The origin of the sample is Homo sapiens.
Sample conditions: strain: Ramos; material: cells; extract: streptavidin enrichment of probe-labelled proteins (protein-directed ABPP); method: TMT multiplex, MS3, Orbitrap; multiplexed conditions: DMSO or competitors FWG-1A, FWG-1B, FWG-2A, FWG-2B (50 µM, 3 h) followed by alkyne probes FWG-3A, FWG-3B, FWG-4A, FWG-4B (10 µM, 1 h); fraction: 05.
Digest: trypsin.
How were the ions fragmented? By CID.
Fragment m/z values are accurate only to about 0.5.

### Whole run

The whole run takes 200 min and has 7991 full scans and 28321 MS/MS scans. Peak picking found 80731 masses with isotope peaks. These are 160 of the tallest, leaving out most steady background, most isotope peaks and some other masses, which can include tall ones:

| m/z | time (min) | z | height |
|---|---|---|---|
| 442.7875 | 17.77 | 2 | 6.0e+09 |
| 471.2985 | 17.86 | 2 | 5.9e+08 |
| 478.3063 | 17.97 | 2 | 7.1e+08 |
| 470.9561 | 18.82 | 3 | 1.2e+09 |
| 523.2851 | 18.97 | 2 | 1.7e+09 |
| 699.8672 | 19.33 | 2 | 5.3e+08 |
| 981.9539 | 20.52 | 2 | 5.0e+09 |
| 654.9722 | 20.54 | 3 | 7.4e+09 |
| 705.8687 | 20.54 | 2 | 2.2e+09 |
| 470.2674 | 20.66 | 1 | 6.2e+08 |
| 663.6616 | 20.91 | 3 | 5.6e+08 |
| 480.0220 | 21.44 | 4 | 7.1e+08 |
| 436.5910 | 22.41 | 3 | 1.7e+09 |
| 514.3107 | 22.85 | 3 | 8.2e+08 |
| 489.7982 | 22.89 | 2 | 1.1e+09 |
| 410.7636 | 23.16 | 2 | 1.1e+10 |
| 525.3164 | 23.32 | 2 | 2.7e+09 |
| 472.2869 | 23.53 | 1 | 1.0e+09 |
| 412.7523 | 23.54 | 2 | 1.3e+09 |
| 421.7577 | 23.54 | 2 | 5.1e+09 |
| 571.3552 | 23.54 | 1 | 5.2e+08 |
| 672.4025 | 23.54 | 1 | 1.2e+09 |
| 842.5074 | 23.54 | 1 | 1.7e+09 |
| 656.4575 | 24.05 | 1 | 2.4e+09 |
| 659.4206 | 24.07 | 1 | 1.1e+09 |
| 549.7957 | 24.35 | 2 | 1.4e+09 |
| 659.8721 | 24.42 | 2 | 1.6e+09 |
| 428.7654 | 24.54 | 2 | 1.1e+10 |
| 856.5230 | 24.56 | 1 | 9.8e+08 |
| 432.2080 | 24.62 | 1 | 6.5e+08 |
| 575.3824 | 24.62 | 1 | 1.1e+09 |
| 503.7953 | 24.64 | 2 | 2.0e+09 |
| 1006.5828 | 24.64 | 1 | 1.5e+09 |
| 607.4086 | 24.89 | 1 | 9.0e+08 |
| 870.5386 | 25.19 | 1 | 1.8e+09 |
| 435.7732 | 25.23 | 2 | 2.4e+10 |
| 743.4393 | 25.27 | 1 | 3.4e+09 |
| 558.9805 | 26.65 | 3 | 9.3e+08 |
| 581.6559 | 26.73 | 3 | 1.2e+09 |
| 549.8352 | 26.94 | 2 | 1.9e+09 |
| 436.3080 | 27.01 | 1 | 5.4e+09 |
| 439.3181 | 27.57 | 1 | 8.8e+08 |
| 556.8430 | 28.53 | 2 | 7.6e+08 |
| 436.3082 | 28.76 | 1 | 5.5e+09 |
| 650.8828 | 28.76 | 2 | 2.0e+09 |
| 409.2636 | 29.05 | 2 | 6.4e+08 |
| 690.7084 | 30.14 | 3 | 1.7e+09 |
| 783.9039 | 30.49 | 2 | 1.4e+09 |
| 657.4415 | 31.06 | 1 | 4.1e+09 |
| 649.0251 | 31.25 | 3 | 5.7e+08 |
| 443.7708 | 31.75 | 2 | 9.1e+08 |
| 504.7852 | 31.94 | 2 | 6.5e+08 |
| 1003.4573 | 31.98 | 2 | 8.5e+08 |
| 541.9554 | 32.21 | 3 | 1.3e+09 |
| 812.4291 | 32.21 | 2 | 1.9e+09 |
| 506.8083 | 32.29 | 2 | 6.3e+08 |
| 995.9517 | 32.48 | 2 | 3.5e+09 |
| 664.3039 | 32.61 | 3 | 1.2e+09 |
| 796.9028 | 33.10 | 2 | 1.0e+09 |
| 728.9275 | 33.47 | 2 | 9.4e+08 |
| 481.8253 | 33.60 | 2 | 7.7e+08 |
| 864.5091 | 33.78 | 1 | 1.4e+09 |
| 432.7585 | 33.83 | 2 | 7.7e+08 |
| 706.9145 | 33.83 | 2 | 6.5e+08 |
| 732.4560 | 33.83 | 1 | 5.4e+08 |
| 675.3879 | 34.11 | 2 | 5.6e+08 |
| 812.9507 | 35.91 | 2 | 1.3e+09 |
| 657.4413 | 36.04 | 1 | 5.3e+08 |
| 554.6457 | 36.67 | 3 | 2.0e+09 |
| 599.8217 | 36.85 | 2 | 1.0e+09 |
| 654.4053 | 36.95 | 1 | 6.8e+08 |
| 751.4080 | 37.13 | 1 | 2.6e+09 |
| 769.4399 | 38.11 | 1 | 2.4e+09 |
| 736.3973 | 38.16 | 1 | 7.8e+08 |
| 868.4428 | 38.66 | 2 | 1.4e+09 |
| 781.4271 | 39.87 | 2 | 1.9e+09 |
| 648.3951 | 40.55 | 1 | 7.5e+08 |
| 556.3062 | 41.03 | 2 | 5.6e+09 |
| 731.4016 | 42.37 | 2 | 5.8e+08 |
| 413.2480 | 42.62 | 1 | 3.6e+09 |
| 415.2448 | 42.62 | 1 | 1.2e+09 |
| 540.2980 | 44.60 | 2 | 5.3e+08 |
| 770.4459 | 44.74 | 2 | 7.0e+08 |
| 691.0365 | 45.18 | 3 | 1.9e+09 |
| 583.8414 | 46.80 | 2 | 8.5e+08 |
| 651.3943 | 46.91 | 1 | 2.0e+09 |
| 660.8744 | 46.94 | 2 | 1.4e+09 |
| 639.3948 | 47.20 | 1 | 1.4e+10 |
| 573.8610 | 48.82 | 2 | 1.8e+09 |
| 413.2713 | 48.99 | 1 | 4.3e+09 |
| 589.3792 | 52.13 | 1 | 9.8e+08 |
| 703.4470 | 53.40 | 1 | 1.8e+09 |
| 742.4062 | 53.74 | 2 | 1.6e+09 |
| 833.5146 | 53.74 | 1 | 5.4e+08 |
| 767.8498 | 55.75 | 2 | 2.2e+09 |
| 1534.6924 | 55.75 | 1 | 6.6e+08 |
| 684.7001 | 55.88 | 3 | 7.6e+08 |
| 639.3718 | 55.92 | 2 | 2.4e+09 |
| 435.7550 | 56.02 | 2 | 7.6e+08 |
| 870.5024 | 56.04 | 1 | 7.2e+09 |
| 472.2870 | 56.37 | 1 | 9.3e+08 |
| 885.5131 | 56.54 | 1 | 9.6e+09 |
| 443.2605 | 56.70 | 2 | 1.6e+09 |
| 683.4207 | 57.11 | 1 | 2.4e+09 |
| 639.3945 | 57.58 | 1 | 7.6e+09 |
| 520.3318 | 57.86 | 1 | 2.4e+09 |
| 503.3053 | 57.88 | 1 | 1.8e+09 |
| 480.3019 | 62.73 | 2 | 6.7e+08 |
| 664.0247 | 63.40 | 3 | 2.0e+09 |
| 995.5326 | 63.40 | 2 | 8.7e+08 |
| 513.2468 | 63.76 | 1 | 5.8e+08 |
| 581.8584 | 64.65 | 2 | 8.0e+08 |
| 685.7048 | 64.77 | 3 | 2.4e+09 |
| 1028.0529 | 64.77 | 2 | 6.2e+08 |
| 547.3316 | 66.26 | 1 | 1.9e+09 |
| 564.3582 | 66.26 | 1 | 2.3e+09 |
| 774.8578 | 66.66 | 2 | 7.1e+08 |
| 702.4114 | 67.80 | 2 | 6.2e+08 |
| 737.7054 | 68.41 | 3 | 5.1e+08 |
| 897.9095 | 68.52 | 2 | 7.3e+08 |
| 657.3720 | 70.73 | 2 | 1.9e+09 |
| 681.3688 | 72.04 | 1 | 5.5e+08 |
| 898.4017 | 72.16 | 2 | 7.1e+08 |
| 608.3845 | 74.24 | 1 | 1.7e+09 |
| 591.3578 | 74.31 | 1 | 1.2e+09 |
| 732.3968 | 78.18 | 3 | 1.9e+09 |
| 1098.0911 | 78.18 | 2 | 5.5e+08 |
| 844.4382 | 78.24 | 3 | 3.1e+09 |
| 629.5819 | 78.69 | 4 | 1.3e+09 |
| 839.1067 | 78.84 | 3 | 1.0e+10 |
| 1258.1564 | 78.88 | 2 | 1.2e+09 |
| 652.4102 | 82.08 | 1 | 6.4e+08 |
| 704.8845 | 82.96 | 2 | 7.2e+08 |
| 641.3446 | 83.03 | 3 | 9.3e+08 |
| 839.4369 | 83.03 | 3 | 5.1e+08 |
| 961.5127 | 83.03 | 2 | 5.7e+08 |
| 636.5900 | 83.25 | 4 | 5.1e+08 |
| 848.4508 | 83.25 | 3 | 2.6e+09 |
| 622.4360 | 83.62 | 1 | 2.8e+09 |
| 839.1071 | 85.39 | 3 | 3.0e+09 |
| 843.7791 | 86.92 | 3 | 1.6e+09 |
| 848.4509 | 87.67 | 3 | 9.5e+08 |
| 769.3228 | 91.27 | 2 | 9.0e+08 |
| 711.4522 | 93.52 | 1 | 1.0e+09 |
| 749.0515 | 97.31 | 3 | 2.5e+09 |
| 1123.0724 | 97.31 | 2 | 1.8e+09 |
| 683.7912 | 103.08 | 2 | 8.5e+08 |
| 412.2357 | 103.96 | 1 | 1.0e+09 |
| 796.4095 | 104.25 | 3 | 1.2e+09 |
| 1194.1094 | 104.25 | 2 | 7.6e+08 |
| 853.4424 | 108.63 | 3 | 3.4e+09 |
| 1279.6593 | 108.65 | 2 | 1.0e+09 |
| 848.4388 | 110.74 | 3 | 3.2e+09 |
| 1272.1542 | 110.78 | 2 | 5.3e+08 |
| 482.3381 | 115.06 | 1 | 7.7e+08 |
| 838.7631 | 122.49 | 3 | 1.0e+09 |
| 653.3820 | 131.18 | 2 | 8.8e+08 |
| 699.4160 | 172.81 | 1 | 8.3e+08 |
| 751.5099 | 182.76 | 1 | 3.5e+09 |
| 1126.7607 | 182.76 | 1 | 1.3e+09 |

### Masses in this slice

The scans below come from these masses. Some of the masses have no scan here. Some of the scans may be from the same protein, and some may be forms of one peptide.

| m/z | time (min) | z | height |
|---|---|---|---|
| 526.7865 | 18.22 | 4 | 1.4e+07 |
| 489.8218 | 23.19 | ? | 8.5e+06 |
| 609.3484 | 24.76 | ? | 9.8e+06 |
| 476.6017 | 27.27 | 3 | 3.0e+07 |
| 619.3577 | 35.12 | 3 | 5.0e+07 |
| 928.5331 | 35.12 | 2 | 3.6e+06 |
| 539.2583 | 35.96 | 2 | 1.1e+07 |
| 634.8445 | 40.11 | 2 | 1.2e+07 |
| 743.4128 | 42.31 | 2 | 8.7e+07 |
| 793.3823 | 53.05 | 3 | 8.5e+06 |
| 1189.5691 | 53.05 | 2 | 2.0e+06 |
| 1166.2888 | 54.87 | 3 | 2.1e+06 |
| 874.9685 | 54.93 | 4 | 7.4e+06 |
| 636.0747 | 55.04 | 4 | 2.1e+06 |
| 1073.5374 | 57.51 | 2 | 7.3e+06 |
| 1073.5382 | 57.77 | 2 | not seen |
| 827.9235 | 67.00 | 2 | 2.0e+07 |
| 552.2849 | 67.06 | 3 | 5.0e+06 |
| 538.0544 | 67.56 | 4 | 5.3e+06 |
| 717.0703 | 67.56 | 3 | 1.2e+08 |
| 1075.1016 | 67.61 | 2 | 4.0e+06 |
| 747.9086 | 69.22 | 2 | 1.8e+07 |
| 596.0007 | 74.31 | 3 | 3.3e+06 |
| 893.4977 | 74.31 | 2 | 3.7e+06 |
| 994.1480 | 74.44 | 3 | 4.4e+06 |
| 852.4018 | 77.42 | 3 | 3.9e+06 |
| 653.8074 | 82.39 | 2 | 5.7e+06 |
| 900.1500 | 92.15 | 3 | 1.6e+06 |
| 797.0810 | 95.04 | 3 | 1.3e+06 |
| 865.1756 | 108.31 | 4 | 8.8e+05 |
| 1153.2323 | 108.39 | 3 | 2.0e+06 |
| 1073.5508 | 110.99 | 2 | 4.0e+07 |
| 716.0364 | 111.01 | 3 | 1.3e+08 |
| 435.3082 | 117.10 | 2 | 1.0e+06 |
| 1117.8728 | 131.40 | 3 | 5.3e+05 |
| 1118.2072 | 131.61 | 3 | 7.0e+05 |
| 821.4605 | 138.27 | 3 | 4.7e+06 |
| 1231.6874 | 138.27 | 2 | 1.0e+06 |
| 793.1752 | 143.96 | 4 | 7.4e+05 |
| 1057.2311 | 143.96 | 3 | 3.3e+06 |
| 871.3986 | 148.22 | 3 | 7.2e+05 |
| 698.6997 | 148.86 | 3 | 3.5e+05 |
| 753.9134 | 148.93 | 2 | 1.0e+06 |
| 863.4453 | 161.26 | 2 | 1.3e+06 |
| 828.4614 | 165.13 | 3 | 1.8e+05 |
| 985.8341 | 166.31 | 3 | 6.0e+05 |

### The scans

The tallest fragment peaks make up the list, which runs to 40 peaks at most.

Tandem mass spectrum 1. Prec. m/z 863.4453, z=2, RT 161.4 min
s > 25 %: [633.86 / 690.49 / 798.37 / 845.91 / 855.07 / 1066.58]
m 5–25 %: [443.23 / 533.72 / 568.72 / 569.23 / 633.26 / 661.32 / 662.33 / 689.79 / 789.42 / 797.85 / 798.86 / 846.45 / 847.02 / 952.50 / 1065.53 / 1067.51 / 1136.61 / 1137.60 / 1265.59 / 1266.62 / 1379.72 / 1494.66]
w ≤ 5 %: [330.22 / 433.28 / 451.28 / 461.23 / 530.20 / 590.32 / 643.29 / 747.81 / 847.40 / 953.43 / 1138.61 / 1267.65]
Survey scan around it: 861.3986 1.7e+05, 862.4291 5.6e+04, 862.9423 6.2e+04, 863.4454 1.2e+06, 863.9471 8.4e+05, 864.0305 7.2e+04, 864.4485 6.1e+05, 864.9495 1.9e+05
Sequence: [TMTpro]-QAFDDAIAELDTL [0.99]
Identified fragments:
mz,ion
461.23,y4
590.32,y5
661.32,y6
433.28,b1
952.50,b6
1065.53,b7
1136.61,b8
1265.59,b9
330.22,y3-H2O
443.23,y4-H2O
643.29,y6-H2O
633.26,b3-H2O
953.43,b6+i

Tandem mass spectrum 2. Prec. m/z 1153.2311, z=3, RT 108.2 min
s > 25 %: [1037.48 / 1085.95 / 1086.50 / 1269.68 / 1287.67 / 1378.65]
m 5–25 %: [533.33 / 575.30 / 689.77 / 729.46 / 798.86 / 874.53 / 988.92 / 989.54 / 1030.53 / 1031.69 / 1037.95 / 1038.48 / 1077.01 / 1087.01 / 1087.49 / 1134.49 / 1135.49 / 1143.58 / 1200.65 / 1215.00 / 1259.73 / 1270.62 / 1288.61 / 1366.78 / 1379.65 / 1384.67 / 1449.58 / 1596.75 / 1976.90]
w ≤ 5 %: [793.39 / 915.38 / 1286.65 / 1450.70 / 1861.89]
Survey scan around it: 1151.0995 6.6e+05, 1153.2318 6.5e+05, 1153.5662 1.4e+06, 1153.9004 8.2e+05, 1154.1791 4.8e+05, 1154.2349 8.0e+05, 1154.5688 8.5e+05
Sequence: [TMTpro]-VEPVGEDLGSPPPPADFAPEDYSSFQHIR [0.99]
Identified fragments:
mz,ion
874.53,y7
1037.48,y8
1378.65,y11
689.77,y11^2
1449.58,y12
1596.75,y13
798.86,y13^2
1976.90,y17
988.92,y17^2
1037.95,y18^2
1085.95,y19^2
1215.00,y22^2
533.33,b2
729.46,b4
915.38,b6
1030.53,b7
1143.58,b8
1200.65,b9
1287.67,b10
1384.67,b11
1134.49,y9-H2O
1135.49,y9-NH3
1077.01,y19-H2O^2
1269.68,b10-H2O
1366.78,b11-H2O
1259.73,a10
1270.62,b10-H2O+i
1288.61,b10+i
1450.70,y12+i

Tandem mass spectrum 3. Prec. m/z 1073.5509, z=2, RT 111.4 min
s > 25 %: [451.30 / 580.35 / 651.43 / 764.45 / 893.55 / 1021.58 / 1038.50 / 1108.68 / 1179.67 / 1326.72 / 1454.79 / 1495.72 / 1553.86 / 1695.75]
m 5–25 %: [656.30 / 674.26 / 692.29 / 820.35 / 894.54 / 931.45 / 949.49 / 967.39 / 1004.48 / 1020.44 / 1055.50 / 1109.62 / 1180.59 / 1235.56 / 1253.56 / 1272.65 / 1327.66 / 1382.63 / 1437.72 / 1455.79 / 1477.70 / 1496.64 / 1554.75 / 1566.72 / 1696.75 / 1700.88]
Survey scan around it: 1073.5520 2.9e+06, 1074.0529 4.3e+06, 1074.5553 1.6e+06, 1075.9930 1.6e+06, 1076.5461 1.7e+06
Sequence: STGEAFVQFASQEIAEK[TMTpro] [0.99]
Identified fragments:
mz,ion
451.30,y1
580.35,y2
651.43,y3
764.45,y4
893.55,y5
1021.58,y6
1108.68,y7
1179.67,y8
1326.72,y9
1454.79,y10
1553.86,y11
1700.88,y12
692.29,b7
820.35,b8
967.39,b9
1038.50,b10
1253.56,b12
1382.63,b13
1495.72,b14
1566.72,b15
1695.75,b16
1004.48,y6-NH3
1437.72,y10-NH3
674.26,b7-H2O
949.49,b9-H2O
1020.44,b10-H2O
1235.56,b12-H2O
1477.70,b14-H2O
894.54,y5+i
1109.62,y7+i
1180.59,y8+i
1327.66,y9+i
1455.79,y10+i
1496.64,b14+i
1554.75,y11+i
1696.75,b16+i

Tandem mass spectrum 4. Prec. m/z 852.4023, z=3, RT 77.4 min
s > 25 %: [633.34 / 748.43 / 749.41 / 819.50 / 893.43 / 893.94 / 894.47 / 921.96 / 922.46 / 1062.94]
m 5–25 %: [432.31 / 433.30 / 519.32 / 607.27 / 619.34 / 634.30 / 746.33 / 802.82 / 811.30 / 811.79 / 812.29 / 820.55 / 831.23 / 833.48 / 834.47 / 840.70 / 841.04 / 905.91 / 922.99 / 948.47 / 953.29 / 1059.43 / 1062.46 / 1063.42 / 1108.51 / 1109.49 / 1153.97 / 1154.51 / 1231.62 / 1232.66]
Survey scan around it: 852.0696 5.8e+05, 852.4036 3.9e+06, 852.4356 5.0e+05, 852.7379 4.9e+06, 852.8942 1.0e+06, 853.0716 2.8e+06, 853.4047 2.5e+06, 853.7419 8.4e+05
Sequence: [TMTpro]-QWEVPDTASEC[Carbamidomethyl]DSLNSSIGR [0.99]
Identified fragments:
mz,ion
432.31,y4
519.32,y5
633.34,y6
746.33,y7
833.48,y8
948.47,y9
1108.51,y10
433.30,b1
748.43,b3
1059.43,b6
1231.62,b8
1062.94,b16^2
819.50,a4
619.34,b2 or y11^2
634.30,y6+i
749.41,b3+i
1109.49,y10+i
1232.66,b8+i

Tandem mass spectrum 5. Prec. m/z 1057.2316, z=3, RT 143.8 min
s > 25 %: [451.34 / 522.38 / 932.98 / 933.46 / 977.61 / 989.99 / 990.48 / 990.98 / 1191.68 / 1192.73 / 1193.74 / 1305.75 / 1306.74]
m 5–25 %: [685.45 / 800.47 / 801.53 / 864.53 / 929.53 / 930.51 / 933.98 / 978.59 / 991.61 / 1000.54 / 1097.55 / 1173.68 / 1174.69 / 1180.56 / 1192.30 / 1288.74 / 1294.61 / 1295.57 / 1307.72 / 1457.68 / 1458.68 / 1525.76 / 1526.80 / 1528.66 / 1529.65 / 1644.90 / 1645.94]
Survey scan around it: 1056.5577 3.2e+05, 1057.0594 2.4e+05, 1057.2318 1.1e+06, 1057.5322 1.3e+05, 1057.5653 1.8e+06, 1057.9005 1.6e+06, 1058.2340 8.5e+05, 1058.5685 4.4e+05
Sequence: LPIPESQVITINPELPVEEAAEDYAK[TMTpro] [0.90]
Identified fragments:
mz,ion
451.34,y1
522.38,y2
685.45,y3
800.47,y4
929.53,y5
1000.54,y6
1525.76,y11
933.46,y14^2
990.48,y15^2
1097.55,y17^2
1528.66,y25^2
864.53,b8
977.61,b9
1191.68,b11
1305.75,b12
1644.90,b15
1173.68,b11-H2O
1174.69,b11-NH3
1288.74,b12-NH3
801.53,y4+i
930.51,y5+i
978.59,b9+i
1306.74,b12+i
1526.80,y11+i

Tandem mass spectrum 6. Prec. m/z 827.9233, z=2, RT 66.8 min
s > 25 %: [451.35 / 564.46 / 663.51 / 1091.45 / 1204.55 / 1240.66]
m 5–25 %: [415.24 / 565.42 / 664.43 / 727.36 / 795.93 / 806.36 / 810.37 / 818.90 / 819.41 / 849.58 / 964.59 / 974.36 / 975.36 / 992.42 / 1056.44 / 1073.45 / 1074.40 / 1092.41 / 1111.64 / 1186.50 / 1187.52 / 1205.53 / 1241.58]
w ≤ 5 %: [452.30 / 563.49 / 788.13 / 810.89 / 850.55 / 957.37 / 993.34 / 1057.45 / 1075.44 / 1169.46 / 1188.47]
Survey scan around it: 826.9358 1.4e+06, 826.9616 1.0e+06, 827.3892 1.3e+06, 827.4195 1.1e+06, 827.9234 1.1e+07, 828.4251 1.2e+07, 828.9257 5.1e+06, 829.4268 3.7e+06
Sequence: SNNVEM[Oxidation]DWVLK[TMTpro] [0.99]
Identified fragments:
mz,ion
451.35,y1
564.46,y2
663.51,y3
849.58,y4
964.59,y5
1111.64,y6
1240.66,y7
727.36,y9^2
415.24,b4
806.36,b7
992.42,b8
1091.45,b9
1204.55,b10
974.36,b8-H2O
975.36,b8-NH3
1073.45,b9-H2O
1074.40,b9-NH3
1186.50,b10-H2O
1187.52,b10-NH3
818.90,prec-H2O^2
452.30,y1+i
565.42,y2+i
664.43,y3+i
850.55,y4+i
993.34,b8+i
1075.44,b9-NH3+i
1092.41,b9+i
1188.47,b10-NH3+i
1205.53,b10+i
1241.58,y7+i

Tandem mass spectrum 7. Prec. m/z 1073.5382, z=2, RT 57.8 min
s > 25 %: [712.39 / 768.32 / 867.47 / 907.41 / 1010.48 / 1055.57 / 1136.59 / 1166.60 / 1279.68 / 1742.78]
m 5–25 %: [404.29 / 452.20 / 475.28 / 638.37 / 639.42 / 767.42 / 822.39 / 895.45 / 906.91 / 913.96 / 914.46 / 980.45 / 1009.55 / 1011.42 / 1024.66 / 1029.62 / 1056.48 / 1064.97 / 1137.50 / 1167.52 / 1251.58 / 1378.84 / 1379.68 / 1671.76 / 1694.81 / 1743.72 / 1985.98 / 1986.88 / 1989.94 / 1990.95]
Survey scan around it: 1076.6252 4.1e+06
Sequence: [TMTpro]-VAYEQDGVIVSNDNYR [0.99]
Identified fragments:
mz,ion
452.20,y3
768.32,y6
980.45,y8
1136.59,y10
1251.58,y11
1379.68,y12
1671.76,y14
1742.78,y15
404.29,b1
475.28,b2
638.37,b3
767.42,b4
895.45,b5
1010.48,b6
1166.60,b8
1279.68,b9
1378.84,b10
1694.81,b13
867.47,y7 or a5
1011.42,b6+i
1137.50,y10+i
1167.52,b8+i
1743.72,y15+i

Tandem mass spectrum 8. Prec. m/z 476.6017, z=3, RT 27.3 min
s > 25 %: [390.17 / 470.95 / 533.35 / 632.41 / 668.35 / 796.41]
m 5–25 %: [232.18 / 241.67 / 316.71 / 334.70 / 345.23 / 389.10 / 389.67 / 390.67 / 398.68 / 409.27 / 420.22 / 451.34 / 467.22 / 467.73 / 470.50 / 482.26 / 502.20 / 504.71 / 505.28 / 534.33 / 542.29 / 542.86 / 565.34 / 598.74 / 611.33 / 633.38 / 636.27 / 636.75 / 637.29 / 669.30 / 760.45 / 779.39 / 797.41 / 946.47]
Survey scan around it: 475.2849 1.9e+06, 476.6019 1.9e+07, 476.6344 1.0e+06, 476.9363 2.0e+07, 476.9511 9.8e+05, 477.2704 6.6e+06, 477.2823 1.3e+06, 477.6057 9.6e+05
Sequence: [TMTpro]-DLVQGEHLGR [0.99]
Identified fragments:
mz,ion
232.18,y2
345.23,y3
482.26,y4
241.67,y4^2
611.33,y5
668.35,y6
334.70,y6^2
796.41,y7
398.68,y7^2
504.71,y9^2
420.22,b1
533.35,b2
632.41,b3
316.71,b3^2
760.45,b4
409.27,b5^2
946.47,b6
542.29,b7^2
598.74,b8^2
779.39,y7-NH3
389.67,y7-H2O^2
470.95,prec-H2O^3
534.33,b2+i
633.38,b3+i
669.30,y6+i
797.41,y7+i

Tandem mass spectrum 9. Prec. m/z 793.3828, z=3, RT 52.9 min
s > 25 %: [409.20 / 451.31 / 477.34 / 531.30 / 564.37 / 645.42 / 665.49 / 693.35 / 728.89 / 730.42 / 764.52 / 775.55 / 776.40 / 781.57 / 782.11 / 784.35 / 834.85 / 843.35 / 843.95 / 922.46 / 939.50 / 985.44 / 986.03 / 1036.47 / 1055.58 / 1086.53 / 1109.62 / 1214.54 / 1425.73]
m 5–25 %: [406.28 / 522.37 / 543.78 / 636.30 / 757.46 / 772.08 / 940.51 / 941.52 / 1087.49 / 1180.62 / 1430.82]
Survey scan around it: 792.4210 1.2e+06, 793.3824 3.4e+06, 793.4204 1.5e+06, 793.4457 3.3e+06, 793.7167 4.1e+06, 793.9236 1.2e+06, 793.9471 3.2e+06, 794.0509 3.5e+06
Sequence: [TMTpro]-QETEFFQQNQTGNIM[Oxidation]SR [0.99]
Identified fragments:
mz,ion
409.20,y3
522.37,y4
636.30,y5
693.35,y6
922.46,y8
1036.47,y9
939.50,b5
1086.53,b6
543.78,b6^2
1214.54,b7
728.89,b9^2
843.35,b11^2
985.44,b14^2
645.42,b3-H2O
940.51,b5+i
1087.49,b6+i

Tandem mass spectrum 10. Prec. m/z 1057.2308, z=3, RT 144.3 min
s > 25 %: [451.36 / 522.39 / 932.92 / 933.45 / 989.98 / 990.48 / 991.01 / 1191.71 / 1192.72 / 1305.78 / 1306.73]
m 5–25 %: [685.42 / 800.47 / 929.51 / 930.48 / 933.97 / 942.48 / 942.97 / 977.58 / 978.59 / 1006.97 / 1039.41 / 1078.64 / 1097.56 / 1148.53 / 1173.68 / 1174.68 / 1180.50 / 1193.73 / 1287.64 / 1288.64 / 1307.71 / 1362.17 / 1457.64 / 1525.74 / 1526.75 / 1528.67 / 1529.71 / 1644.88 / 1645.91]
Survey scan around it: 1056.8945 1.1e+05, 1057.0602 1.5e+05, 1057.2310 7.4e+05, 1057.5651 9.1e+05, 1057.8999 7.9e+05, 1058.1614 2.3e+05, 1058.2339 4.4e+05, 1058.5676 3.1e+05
Same precursor as scan 5 and at about the same time. The peaks in common include that scan's y3, y4, y5, y11, y14^2, y15^2, y17^2 and y25^2.
Sequence: LPIPESQVITINPELPVEEAAEDYAK[TMTpro] [0.90]
Identified fragments:
mz,ion
451.36,y1
522.39,y2
685.42,y3
800.47,y4
929.51,y5
1525.74,y11
933.45,y14^2
990.48,y15^2
1097.56,y17^2
1528.67,y25^2
977.58,b9
1078.64,b10
1191.71,b11
1305.78,b12
1644.88,b15
1173.68,b11-H2O
1174.68,b11-NH3
930.48,y5+i
978.59,b9+i
1192.72,b11+i
1645.91,b15+i

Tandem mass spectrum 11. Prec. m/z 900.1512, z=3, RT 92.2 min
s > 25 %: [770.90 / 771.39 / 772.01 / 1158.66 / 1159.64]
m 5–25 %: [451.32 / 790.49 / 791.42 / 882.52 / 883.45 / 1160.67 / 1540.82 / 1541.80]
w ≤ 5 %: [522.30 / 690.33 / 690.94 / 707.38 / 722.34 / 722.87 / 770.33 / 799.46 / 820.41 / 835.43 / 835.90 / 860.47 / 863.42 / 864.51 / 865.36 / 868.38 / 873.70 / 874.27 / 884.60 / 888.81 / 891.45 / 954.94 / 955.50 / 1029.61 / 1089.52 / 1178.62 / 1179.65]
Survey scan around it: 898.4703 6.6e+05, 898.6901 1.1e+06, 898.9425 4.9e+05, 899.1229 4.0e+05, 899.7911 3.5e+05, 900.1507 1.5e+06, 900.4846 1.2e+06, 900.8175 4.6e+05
Sequence: [TMTpro]-DLGSLPAAEPPPAPESGLEDK[TMTpro] [0.90]
Identified fragments:
mz,ion
451.32,y1
1178.62,y8
722.87,y11^2
1540.82,y12
771.39,y12^2
835.43,y13^2
954.94,y16^2
790.49,b5
1029.61,b8
1158.66,b9
1159.64,b9+i
1179.65,y8+i
1541.80,y12+i

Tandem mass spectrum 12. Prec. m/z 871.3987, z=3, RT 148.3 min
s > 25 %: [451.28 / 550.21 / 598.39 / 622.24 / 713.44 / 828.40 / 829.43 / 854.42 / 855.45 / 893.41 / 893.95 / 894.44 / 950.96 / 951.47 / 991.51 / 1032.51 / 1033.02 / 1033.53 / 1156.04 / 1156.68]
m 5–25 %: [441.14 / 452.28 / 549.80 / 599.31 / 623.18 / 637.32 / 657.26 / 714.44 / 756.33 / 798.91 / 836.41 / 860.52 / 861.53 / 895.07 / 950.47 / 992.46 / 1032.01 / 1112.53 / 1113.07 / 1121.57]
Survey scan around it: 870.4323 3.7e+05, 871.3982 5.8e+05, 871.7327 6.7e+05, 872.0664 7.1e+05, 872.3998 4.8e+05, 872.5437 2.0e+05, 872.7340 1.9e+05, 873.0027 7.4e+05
Sequence: [Acetyl]-MESC[Carbamidomethyl]YNPGLDGIIEYDDFK[TMTpro] [0.99]
Identified fragments:
mz,ion
451.28,y1
598.39,y2
713.44,y3
828.40,y4
991.51,y5
893.95,y13^2
1032.51,y15^2
1112.53,y16^2
1156.04,y17^2
550.21,b4
950.47,y14^2 or b16^2
452.28,y1+i
599.31,y2+i
714.44,y3+i
829.43,y4+i
992.46,y5+i

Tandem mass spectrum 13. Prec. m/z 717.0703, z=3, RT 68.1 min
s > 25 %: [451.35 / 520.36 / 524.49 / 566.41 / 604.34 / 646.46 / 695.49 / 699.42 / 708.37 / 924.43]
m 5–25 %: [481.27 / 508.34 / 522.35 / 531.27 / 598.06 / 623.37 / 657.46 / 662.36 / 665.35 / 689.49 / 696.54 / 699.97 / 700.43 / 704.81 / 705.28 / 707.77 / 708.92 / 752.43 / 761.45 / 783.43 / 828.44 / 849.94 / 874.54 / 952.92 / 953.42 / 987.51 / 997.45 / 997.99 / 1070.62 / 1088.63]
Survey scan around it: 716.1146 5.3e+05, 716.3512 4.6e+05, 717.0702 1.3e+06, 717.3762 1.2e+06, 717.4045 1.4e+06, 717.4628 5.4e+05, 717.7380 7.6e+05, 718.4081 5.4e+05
Sequence: [TMTpro]-EEVVLLTHGDSVDK[TMTpro] [0.99]
Identified fragments:
mz,ion
451.35,y1
566.41,y2
665.35,y3
752.43,y4
924.43,y6
531.27,y7^2
662.36,b3
761.45,b4
874.54,b5
987.51,b6
1088.63,b7
699.42,b10^2
1070.62,b7-H2O
604.34,b8-H2O^2
783.43,b12-H2O^2

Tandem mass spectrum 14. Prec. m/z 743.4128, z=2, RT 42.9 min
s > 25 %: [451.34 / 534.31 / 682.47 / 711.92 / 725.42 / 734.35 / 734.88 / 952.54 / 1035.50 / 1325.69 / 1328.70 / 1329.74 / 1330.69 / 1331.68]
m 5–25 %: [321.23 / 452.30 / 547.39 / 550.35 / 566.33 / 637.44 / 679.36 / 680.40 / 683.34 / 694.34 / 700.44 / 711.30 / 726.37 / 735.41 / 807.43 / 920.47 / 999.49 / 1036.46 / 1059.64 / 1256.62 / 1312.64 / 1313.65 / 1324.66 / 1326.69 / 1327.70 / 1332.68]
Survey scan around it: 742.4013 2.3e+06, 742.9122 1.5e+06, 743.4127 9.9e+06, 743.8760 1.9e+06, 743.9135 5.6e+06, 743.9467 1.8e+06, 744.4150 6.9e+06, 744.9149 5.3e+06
Sequence: [TMTpro]-NDC[Carbamidomethyl]IIDK[TMTpro] [0.98]
Identified fragments:
mz,ion
451.34,y1
566.33,y2
679.36,y3
952.54,y5
534.31,b2
694.34,b3
807.43,b4
920.47,b5
1035.50,b6
734.35,prec-H2O^2
452.30,y1+i
680.40,y3+i
1036.46,b6+i

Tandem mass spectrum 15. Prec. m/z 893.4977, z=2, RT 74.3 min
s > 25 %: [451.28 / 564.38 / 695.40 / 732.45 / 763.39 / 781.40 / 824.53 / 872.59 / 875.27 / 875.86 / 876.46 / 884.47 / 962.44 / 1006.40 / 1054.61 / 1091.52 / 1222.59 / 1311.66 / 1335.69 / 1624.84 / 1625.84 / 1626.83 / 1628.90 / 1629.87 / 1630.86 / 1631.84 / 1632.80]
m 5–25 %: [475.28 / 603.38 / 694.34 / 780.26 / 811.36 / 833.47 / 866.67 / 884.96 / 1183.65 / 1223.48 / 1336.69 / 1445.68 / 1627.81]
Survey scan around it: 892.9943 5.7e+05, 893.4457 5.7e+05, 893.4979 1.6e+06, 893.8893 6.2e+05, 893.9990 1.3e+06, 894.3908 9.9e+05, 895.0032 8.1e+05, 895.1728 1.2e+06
Sequence: [TMTpro]-GIQETEEMLK[TMTpro] [0.99]
Identified fragments:
mz,ion
451.28,y1
564.38,y2
695.40,y3
824.53,y4
1054.61,y6
1183.65,y7
1311.66,y8
475.28,b2
603.38,b3
732.45,b4
833.47,b5
962.44,b6
1091.52,b7
1222.59,b8
1335.69,b9
884.47,prec-H2O^2
1223.48,b8+i
1336.69,b9+i

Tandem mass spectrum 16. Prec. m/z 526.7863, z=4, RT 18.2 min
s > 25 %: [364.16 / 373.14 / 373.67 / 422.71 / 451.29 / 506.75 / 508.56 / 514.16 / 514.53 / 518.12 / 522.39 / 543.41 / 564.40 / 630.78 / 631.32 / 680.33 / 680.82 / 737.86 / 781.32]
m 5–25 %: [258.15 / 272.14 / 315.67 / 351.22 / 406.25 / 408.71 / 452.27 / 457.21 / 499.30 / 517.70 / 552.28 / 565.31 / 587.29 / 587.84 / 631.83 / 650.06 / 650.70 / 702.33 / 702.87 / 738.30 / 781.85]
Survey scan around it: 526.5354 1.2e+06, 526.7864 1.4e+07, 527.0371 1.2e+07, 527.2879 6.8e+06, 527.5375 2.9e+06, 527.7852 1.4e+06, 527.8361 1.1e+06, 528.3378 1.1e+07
Sequence: [TMTpro]-THSDVSSEQQHLK[TMTpro] [0.99]
Identified fragments:
mz,ion
451.29,y1
564.40,y2
587.29,y7^2
630.78,y8^2
680.33,y9^2
737.86,y10^2
781.32,y11^2
406.25,b1
543.41,b2
272.14,b2^2
315.67,b3^2
373.14,b4^2
422.71,b5^2
702.33,b10^2
514.53,b11^3
552.28,b12^3
522.39,prec-H2O^4
452.27,y1+i
565.31,y2+i

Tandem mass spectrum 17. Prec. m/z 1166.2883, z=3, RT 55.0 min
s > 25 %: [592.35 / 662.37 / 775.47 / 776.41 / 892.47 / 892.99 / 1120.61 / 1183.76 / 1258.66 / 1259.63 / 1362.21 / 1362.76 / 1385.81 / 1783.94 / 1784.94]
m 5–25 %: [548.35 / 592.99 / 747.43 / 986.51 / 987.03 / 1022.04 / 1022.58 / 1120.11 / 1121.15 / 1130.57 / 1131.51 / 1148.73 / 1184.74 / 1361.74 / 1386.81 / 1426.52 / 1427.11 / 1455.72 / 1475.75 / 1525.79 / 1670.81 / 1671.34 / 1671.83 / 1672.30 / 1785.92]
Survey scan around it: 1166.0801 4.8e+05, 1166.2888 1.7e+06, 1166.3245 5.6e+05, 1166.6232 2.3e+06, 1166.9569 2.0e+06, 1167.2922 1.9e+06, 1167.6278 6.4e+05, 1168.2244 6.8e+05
Sequence: [TMTpro]-AGDNIPEEQPVASTPTTVSDGENK[TMTpro]K[TMTpro] [0.90]
Identified fragments:
mz,ion
1183.76,y5
592.35,y5^2
1385.81,y7
1783.94,y11
892.47,y11^2
987.03,y13^2
1022.04,y14^2
1120.61,y16^2
1362.21,y20^2
1475.75,y22^2
548.35,b3
662.37,b4
775.47,b5
1130.57,b8
1258.66,b9
1525.79,b12
1148.73,b20-H2O^2
747.43,a5 or y16^3
776.41,b5+i
1131.51,b8+i
1184.74,y5+i
1259.63,b9+i
1386.81,y7+i
1784.94,y11+i

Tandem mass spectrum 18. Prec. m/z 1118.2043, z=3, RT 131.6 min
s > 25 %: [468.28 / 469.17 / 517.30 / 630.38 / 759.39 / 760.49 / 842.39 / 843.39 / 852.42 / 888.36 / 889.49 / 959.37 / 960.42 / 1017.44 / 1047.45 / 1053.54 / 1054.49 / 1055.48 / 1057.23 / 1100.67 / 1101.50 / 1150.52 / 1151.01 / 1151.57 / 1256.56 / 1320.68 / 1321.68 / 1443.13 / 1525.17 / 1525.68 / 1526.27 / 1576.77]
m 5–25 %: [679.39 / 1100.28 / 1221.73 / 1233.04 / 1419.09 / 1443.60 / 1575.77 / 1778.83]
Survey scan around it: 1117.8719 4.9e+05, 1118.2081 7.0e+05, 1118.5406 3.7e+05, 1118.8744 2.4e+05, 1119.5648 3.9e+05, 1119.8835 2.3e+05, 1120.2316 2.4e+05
Sequence: [TMTpro]-YPNYPN[Deamidated]PAVNNDIC[Carbamidomethyl]LDEVAEELNVER [0.45]; or [TMTpro]-YPNYPNPAVNN[Deamidated]DIC[Carbamidomethyl]LDEVAEELNVER [0.20]; or [TMTpro]-YPNYPNPAVN[Deamidated]NDIC[Carbamidomethyl]LDEVAEELNVER [0.15]; or [TMTpro]-YPN[Deamidated]YPNPAVNNDIC[Carbamidomethyl]LDEVAEELNVER [0.05]
Identified fragments (first sequence):
mz,ion
517.30,y4
630.38,y5
759.39,y6
888.36,y7
1575.77,y13
1150.52,y20^2
1256.56,y22^2
1443.13,y25^2
468.28,b1
679.39,b3
842.39,b4
1321.68,b9
1233.04,b19^2
1419.09,b22^2
1525.68,b24^2
1057.23,y18-H2O^2
959.37,y8 or y16^2
469.17,b1+i
760.49,y6+i

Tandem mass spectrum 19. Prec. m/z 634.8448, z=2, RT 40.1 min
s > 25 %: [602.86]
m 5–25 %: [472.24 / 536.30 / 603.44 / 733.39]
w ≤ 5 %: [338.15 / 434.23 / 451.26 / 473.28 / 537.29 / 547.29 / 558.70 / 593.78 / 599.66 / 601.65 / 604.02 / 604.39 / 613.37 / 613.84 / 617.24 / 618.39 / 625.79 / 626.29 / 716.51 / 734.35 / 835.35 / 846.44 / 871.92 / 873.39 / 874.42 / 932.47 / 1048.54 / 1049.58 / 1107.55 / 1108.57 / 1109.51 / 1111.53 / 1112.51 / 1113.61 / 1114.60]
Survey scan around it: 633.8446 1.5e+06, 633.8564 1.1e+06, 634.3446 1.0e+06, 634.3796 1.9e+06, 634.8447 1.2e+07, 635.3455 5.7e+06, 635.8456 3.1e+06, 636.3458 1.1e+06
Sequence: [TMTpro]-ELADLM[Oxidation]TR [0.98]
Identified fragments:
mz,ion
536.30,y4
434.23,b1
618.39,b3
733.39,b4
846.44,b5
625.79,prec-H2O^2
537.29,y4+i
734.35,b4+i

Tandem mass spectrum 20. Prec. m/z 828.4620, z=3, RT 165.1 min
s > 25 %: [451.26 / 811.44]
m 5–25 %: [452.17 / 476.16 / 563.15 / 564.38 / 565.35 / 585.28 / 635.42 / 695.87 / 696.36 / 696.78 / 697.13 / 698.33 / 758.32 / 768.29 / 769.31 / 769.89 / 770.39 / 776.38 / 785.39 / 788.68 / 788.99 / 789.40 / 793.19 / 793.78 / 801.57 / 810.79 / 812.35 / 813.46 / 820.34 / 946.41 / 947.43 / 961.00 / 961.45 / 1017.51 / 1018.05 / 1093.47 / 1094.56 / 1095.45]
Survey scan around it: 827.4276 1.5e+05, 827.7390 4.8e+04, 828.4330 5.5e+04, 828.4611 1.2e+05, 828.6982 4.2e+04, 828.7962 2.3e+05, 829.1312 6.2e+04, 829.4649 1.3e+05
Sequence: ELFVQSEIFPLETPAFAIK[TMTpro] [0.90]
Identified fragments:
mz,ion
451.26,y1
564.38,y2
635.42,y3
696.36,y10^2
769.89,y11^2
946.41,b8
1093.47,b9
1017.51,b18^2
758.32,b13-H2O^2
452.17,y1+i
565.35,y2+i

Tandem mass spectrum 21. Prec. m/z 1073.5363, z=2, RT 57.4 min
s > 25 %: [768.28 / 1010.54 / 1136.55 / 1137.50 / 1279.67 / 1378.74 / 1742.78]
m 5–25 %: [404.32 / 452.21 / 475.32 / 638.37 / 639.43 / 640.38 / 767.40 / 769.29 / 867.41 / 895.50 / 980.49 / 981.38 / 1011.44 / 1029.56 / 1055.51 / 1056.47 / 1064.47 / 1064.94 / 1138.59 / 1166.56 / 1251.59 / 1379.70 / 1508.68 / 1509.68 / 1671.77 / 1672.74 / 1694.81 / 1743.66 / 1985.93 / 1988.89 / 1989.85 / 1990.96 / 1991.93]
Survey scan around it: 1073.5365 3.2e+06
Same precursor as scan 7 and at about the same time. The peaks in common include that scan's b13, y3, y6, y8, y10, y11, y14 and y15.
Sequence: [TMTpro]-VAYEQDGVIVSNDNYR [0.99]
Identified fragments:
mz,ion
452.21,y3
768.28,y6
867.41,y7
980.49,y8
1136.55,y10
1251.59,y11
1508.68,y13
1671.77,y14
1742.78,y15
404.32,b1
475.32,b2
638.37,b3
767.40,b4
895.50,b5
1010.54,b6
1166.56,b8
1279.67,b9
1378.74,b10
1694.81,b13
1064.47,prec-H2O^2
769.29,y6+i
981.38,y8+i
1011.44,b6+i
1137.50,y10+i
1509.68,y13+i
1672.74,y14+i
1743.66,y15+i

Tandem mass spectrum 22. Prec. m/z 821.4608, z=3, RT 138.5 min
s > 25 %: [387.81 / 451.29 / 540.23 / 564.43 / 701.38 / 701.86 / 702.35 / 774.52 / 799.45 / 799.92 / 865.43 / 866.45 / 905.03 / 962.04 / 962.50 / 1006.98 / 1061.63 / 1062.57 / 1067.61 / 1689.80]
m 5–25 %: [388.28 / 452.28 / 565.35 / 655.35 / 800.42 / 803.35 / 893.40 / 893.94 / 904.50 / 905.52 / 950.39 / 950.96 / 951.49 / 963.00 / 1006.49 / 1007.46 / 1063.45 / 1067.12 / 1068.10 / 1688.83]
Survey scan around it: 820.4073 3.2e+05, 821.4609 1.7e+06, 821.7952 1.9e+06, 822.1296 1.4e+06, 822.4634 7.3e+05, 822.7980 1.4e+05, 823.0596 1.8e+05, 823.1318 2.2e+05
Sequence: SELPLDPLPVPTEEGNPLLK[TMTpro] [0.90]
Identified fragments:
mz,ion
451.29,y1
564.43,y2
774.52,y4
387.81,y4^2
701.86,y10^2
799.92,y12^2
904.50,y14^2
962.04,y15^2
1067.12,y17^2
540.23,b5
655.35,b6
865.43,b8
962.50,b9
1061.63,b10
1688.83,b16
893.94,b17^2
950.39,b18^2
1006.98,b19^2
452.28,y1+i
565.35,y2+i
866.45,b8+i
1062.57,b10+i

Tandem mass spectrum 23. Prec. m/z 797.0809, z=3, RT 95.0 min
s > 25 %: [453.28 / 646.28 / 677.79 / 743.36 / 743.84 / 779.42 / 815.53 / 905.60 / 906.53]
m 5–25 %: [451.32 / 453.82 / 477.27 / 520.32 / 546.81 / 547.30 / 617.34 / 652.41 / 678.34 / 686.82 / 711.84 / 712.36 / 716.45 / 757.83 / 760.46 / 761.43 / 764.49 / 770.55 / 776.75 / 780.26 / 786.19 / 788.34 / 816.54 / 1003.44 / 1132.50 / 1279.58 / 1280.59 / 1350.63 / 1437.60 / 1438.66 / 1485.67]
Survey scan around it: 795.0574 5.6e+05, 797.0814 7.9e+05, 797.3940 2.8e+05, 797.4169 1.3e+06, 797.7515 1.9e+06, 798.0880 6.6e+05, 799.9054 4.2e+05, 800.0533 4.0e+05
Sequence: [TMTpro]-AQLVVHSAFEQDVEELDR [0.99]
Identified fragments:
mz,ion
760.46,y6
1003.44,y8
1132.50,y9
1279.58,y10
1350.63,y11
1437.60,y12
788.34,y13^2
617.34,b3
716.45,b4
477.27,b6^2
520.32,b7^2
757.83,b11^2
743.36,y6-NH3
815.53,b5 or b12^2
1438.66,y12+i

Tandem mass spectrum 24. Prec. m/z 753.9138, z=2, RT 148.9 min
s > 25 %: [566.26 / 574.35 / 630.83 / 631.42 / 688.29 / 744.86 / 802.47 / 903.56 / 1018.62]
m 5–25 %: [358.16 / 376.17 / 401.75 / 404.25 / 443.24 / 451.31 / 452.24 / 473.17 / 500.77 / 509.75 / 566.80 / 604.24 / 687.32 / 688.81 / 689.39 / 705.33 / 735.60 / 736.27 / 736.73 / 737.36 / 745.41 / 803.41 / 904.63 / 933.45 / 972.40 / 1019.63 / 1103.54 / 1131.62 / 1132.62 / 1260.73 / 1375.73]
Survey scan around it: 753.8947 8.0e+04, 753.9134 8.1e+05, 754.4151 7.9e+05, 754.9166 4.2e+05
Sequence: [TMTpro]-VAVDLTDLEDL [0.99]
Identified fragments:
mz,ion
376.17,y3
604.24,y5
705.33,y6
933.45,y8
1103.54,y10
404.25,b1
574.35,b3
689.39,b4
802.47,b5
903.56,b6
1018.62,b7
1131.62,b8
1260.73,b9
1375.73,b10
358.16,y3-H2O
687.32,y6-H2O
744.86,prec-H2O^2
803.41,b5+i
904.63,b6+i
1019.63,b7+i
1132.62,b8+i

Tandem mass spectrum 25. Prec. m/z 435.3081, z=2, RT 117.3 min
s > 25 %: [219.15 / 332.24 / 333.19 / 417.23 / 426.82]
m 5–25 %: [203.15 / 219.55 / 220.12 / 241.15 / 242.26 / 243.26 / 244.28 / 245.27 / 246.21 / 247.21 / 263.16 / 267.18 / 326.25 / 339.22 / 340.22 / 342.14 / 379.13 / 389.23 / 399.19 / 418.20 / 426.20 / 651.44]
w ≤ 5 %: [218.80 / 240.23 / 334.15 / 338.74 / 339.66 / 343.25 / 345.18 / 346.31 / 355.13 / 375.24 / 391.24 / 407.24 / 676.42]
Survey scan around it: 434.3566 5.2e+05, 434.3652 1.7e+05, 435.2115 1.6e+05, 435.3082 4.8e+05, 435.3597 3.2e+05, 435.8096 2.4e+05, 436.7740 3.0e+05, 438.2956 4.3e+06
Sequence: no reliable match

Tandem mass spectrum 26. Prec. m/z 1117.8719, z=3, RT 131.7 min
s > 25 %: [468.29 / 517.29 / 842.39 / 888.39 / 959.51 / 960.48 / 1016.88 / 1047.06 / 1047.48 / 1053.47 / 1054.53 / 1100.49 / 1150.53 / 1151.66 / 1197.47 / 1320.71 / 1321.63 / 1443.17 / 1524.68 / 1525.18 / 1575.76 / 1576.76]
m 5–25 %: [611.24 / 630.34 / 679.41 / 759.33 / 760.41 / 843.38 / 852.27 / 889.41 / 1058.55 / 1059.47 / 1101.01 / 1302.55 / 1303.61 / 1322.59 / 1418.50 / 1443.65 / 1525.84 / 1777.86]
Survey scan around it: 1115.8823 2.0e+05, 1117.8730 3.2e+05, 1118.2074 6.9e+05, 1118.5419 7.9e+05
Sequence: [TMTpro]-YPNYPNPAVNNDIC[Carbamidomethyl]LDEVAEELNVER [0.99]
Identified fragments:
mz,ion
517.29,y4
630.34,y5
759.33,y6
888.39,y7
959.51,y8
1058.55,y9
1302.55,y11
1575.76,y13
1443.17,y25^2
468.29,b1
679.41,b3
842.39,b4
1053.47,b6
611.24,b8^2
1320.71,b9
1197.47,b18^2
1418.50,b22^2
1525.18,b24^2
1303.61,b9-NH3
1150.53,b7 or y20^2
843.38,b4+i
889.41,y7+i
960.48,y8+i
1054.53,b6+i
1321.63,b9+i
1576.76,y13+i

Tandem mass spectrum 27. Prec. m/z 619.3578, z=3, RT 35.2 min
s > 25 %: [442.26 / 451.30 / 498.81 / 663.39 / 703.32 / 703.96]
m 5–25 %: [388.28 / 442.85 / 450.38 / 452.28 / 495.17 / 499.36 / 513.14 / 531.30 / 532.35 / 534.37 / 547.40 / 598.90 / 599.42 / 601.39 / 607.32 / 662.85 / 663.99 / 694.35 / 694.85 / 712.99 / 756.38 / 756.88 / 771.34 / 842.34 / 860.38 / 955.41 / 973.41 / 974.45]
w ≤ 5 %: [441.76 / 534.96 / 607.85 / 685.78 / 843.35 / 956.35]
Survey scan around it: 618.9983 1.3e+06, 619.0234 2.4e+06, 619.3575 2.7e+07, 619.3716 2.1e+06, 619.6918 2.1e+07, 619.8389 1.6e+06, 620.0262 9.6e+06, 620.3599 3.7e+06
Sequence: ESQSVEEALK[TMTpro]K[TMTpro] [0.99]
Identified fragments:
mz,ion
451.30,y1
442.26,y2^2
534.37,y4^2
598.90,y5^2
663.39,y6^2
712.99,y7^2
756.38,y8^2
547.40,y9^3
531.30,b5
860.38,b8
973.41,b9
703.32,b10^2
513.14,b5-H2O
771.34,b7-H2O
842.34,b8-H2O
955.41,b9-H2O
694.35,b10-H2O^2
498.81,y3^2 or y8-H2O^3
452.28,y1+i
956.35,b9-H2O+i
974.45,b9+i

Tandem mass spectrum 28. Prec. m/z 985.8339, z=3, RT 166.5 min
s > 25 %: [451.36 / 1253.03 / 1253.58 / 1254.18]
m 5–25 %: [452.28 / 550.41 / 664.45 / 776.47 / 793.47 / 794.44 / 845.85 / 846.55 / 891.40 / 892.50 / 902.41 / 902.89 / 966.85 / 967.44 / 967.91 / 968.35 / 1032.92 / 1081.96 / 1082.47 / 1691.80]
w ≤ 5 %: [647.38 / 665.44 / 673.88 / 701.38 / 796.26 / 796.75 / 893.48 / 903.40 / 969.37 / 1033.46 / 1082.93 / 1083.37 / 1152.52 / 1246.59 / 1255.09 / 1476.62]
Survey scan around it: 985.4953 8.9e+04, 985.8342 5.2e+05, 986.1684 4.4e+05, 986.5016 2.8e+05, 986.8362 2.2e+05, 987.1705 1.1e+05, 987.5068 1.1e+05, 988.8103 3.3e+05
Sequence: [TMTpro]-QQDSQPEEVMDVLEMVENVK[TMTpro] [0.90]
Identified fragments:
mz,ion
451.36,y1
550.41,y2
664.45,y3
793.47,y4
892.50,y5
1152.52,y7
891.40,b5
1246.59,b8
1476.62,b10
796.26,b11^2
845.85,b12^2
902.41,b13^2
967.44,b14^2
1082.47,b16^2
1253.58,b19^2
647.38,y3-NH3
776.47,y4-NH3
452.28,y1+i
665.44,y3+i
794.44,y4+i

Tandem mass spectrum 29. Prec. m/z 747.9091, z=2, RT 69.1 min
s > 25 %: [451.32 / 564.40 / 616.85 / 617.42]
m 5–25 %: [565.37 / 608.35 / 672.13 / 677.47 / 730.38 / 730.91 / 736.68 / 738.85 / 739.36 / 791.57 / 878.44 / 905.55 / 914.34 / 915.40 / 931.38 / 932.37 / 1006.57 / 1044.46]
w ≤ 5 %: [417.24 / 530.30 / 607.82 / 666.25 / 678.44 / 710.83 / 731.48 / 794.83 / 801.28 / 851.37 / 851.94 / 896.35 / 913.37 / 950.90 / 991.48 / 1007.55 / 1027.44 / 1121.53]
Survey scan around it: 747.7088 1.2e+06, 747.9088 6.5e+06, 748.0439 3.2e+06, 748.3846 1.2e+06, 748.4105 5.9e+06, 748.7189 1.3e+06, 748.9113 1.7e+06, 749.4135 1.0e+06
Sequence: DFPETNNILK[TMTpro] [0.99]
Identified fragments:
mz,ion
451.32,y1
564.40,y2
677.47,y3
791.57,y4
905.55,y5
1006.57,y6
616.85,y8^2
931.38,b8
1044.46,b9
801.28,b7-NH3
913.37,b8-H2O
914.34,b8-NH3
1027.44,b9-NH3
608.35,y8-H2O^2 or y8-NH3^2
738.85,prec-H2O^2
565.37,y2+i
678.44,y3+i
932.37,b8+i
1007.55,y6+i

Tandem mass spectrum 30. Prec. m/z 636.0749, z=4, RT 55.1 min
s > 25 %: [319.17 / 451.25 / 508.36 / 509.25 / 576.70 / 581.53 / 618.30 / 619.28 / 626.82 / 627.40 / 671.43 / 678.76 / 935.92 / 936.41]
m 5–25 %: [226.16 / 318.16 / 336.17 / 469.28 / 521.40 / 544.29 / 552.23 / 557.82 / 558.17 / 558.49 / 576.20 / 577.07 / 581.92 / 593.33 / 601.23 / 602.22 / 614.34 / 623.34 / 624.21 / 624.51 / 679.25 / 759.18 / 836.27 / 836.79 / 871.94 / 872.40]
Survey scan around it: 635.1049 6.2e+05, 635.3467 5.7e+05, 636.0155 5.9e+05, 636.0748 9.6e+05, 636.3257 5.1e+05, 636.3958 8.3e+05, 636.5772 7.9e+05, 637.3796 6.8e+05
Sequence: DGHHHYEGAVVILDAGAQYGK[TMTpro] [0.90]
Identified fragments:
mz,ion
451.25,y1
226.16,y1^2
508.36,y2
671.43,y3
336.17,y3^2
552.23,b10^2
602.22,b11^2
836.27,b16^2
558.17,b16^3
871.94,b17^2
581.92,b17^3
936.41,b18^2
678.76,b19^3
509.25,y2+i

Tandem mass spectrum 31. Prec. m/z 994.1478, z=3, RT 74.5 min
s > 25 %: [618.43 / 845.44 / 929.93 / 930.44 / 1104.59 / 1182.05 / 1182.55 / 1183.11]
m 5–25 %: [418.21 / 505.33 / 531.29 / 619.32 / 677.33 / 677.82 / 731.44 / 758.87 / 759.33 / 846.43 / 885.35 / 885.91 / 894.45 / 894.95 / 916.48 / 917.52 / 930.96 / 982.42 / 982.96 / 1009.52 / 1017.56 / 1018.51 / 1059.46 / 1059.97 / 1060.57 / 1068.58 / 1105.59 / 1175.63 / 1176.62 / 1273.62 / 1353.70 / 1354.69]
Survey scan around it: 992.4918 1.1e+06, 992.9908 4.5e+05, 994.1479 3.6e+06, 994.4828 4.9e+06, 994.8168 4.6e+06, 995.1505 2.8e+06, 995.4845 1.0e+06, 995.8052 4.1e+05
Sequence: [TMTpro]-AEPDYETSGVYSTTASTANLSLQDR [0.99]
Identified fragments:
mz,ion
418.21,y3
531.29,y4
618.43,y5
731.44,y6
845.44,y7
916.48,y8
1017.56,y9
1104.59,y10
1175.63,y11
505.33,b2
1009.52,b6
1353.70,b10
677.33,b10^2
758.87,b11^2
982.96,b16^2
1068.58,b18^2
1182.55,b20^2
894.45,b14-H2O^2
930.44,b15-H2O^2
619.32,y5+i
846.43,y7+i
917.52,y8+i
1018.51,y9+i
1105.59,y10+i
1176.62,y11+i
1354.69,b10+i

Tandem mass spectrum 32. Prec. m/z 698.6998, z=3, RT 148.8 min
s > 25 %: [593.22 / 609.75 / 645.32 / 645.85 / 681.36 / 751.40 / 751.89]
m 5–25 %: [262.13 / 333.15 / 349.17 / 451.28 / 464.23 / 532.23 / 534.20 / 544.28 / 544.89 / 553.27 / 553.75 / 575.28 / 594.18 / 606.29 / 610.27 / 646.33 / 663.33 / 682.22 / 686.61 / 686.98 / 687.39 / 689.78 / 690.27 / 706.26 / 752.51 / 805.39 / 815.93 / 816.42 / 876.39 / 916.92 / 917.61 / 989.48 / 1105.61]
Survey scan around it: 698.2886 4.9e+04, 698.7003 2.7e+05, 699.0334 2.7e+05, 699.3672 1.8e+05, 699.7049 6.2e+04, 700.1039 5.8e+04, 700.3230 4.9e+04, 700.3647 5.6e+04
Sequence: [TMTpro]-EDQLDTVLAVLEDSSR [0.99]
Identified fragments:
mz,ion
262.13,y2
349.17,y3
464.23,y4
593.22,y5
706.26,y6
805.39,y7
876.39,y8
989.48,y9
544.89,y10^2
1105.61,b7
609.75,b8^2
645.32,b9^2
751.89,b11^2
815.93,b12^2
916.92,b14^2
575.28,y5-H2O
594.18,y5+i

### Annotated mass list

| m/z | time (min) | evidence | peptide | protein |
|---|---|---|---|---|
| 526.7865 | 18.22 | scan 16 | [TMTpro]-THSDVSSEQQHLK[TMTpro] | NR3C1 |
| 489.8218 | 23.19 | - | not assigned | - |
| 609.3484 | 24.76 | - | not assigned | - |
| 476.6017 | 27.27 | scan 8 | [TMTpro]-DLVQGEHLGR | JAK1 |
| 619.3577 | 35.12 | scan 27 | ESQSVEEALK[TMTpro]K[TMTpro] | GMPS |
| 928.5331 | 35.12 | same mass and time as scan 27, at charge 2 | ESQSVEEALK[TMTpro]K[TMTpro] | GMPS |
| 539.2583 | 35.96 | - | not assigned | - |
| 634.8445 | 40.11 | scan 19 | [TMTpro]-ELADLM[Oxidation]TR | JAK1 |
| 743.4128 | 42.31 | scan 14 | [TMTpro]-NDC[Carbamidomethyl]IIDK[TMTpro] | NR3C1 (or a close relative) |
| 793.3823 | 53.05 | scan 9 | [TMTpro]-QETEFFQQNQTGNIM[Oxidation]SR | TAP1 |
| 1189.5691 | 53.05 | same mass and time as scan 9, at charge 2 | [TMTpro]-QETEFFQQNQTGNIM[Oxidation]SR | TAP1 |
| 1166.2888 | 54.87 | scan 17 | [TMTpro]-AGDNIPEEQPVASTPTTVSDGENK[TMTpro]K[TMTpro] | TMX2 |
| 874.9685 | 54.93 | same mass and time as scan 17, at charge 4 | [TMTpro]-AGDNIPEEQPVASTPTTVSDGENK[TMTpro]K[TMTpro] | TMX2 |
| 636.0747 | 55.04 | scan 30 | DGHHHYEGAVVILDAGAQYGK[TMTpro] | GMPS |
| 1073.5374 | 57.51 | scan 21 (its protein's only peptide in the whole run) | [TMTpro]-VAYEQDGVIVSNDNYR | ZC3H12D (rests on one peptide) |
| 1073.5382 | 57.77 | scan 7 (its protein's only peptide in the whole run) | [TMTpro]-VAYEQDGVIVSNDNYR | ZC3H12D (rests on one peptide) |
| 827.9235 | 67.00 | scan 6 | SNNVEM[Oxidation]DWVLK[TMTpro] | HNRNPH1 |
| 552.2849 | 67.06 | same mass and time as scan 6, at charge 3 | SNNVEM[Oxidation]DWVLK[TMTpro] | HNRNPH1 |
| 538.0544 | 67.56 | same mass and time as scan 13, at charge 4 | [TMTpro]-EEVVLLTHGDSVDK[TMTpro] | GMPS |
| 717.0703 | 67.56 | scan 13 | [TMTpro]-EEVVLLTHGDSVDK[TMTpro] | GMPS |
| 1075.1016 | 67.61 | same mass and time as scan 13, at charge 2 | [TMTpro]-EEVVLLTHGDSVDK[TMTpro] | GMPS |
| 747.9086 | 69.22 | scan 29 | DFPETNNILK[TMTpro] | GMPS |
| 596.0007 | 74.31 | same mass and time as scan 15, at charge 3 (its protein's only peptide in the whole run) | [TMTpro]-GIQETEEMLK[TMTpro] | MUL1 (rests on one peptide) |
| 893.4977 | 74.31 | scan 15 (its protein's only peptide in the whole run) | [TMTpro]-GIQETEEMLK[TMTpro] | MUL1 (rests on one peptide) |
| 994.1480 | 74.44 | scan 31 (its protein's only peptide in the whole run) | [TMTpro]-AEPDYETSGVYSTTASTANLSLQDR | ALG13 (rests on one peptide) |
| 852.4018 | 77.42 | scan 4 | [TMTpro]-QWEVPDTASEC[Carbamidomethyl]DSLNSSIGR | STIM2 |
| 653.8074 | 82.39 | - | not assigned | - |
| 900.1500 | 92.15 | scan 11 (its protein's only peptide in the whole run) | [TMTpro]-DLGSLPAAEPPPAPESGLEDK[TMTpro] | TAF1C (rests on one peptide) |
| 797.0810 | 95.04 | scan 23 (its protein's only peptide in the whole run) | [TMTpro]-AQLVVHSAFEQDVEELDR | PARP10 (rests on one peptide) |
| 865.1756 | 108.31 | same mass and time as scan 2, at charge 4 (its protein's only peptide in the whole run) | [TMTpro]-VEPVGEDLGSPPPPADFAPEDYSSFQHIR | NFATC1 (rests on one peptide) |
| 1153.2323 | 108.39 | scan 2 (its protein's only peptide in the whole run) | [TMTpro]-VEPVGEDLGSPPPPADFAPEDYSSFQHIR | NFATC1 (rests on one peptide) |
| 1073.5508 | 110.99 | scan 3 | STGEAFVQFASQEIAEK[TMTpro] | HNRNPH1 (or a close relative) |
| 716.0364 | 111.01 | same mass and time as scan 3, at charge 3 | STGEAFVQFASQEIAEK[TMTpro] | HNRNPH1 (or a close relative) |
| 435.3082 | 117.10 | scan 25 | not assigned | - |
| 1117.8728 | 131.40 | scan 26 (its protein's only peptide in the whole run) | [TMTpro]-YPNYPNPAVNNDIC[Carbamidomethyl]LDEVAEELNVER | E2F8 (rests on one peptide) |
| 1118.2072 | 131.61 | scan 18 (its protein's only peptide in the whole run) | [TMTpro]-YPNYPN[Deamidated]PAVNNDIC[Carbamidomethyl]LDEVAEELNVER (site uncertain) | E2F8 (rests on one peptide) |
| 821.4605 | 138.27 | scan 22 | SELPLDPLPVPTEEGNPLLK[TMTpro] | SLC1A5 |
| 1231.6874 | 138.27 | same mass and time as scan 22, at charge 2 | SELPLDPLPVPTEEGNPLLK[TMTpro] | SLC1A5 |
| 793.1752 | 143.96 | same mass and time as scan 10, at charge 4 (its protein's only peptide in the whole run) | LPIPESQVITINPELPVEEAAEDYAK[TMTpro] | PGLS (rests on one peptide) |
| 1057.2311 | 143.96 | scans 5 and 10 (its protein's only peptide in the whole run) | LPIPESQVITINPELPVEEAAEDYAK[TMTpro] | PGLS (rests on one peptide) |
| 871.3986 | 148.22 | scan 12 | [Acetyl]-MESC[Carbamidomethyl]YNPGLDGIIEYDDFK[TMTpro] | NFKB2 |
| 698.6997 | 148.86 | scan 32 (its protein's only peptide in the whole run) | [TMTpro]-EDQLDTVLAVLEDSSR | INTS4 (rests on one peptide) |
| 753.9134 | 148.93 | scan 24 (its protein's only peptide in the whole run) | [TMTpro]-VAVDLTDLEDL | TRAF5 (rests on one peptide) |
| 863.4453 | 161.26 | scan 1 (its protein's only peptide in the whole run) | [TMTpro]-QAFDDAIAELDTL | YWHAH (rests on one peptide) |
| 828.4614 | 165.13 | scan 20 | ELFVQSEIFPLETPAFAIK[TMTpro] | GMPS |
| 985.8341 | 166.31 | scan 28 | [TMTpro]-QQDSQPEEVMDVLEMVENVK[TMTpro] | PNN |

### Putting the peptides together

- Scans 3 and 6: 2 peptides of Heterogeneous nuclear ribonucleoprotein H (HNRNPH1, P31943). These scans cover residues 88-98 and 151-167 of its 449 residues. 1 of the peptides could also come from a close relative.
- Scans 8 and 19: 2 peptides of Tyrosine-protein kinase JAK1 (JAK1, P23458). These scans cover residues 582-591 and 819-826 of its 1154 residues.
- Scans 13, 20, 27, 29 and 30: 5 peptides of GMP synthase [glutamine-hydrolyzing] (GMPS, P49915). These scans cover residues 19-39, 47-65, 146-159, 279-289 and 458-467 of its 693 residues.
- Scans 14 and 16: 2 peptides of Glucocorticoid receptor (NR3C1, P04150). These scans cover residues 159-171 and 461-467 of its 777 residues. 1 of the peptides could also come from a close relative.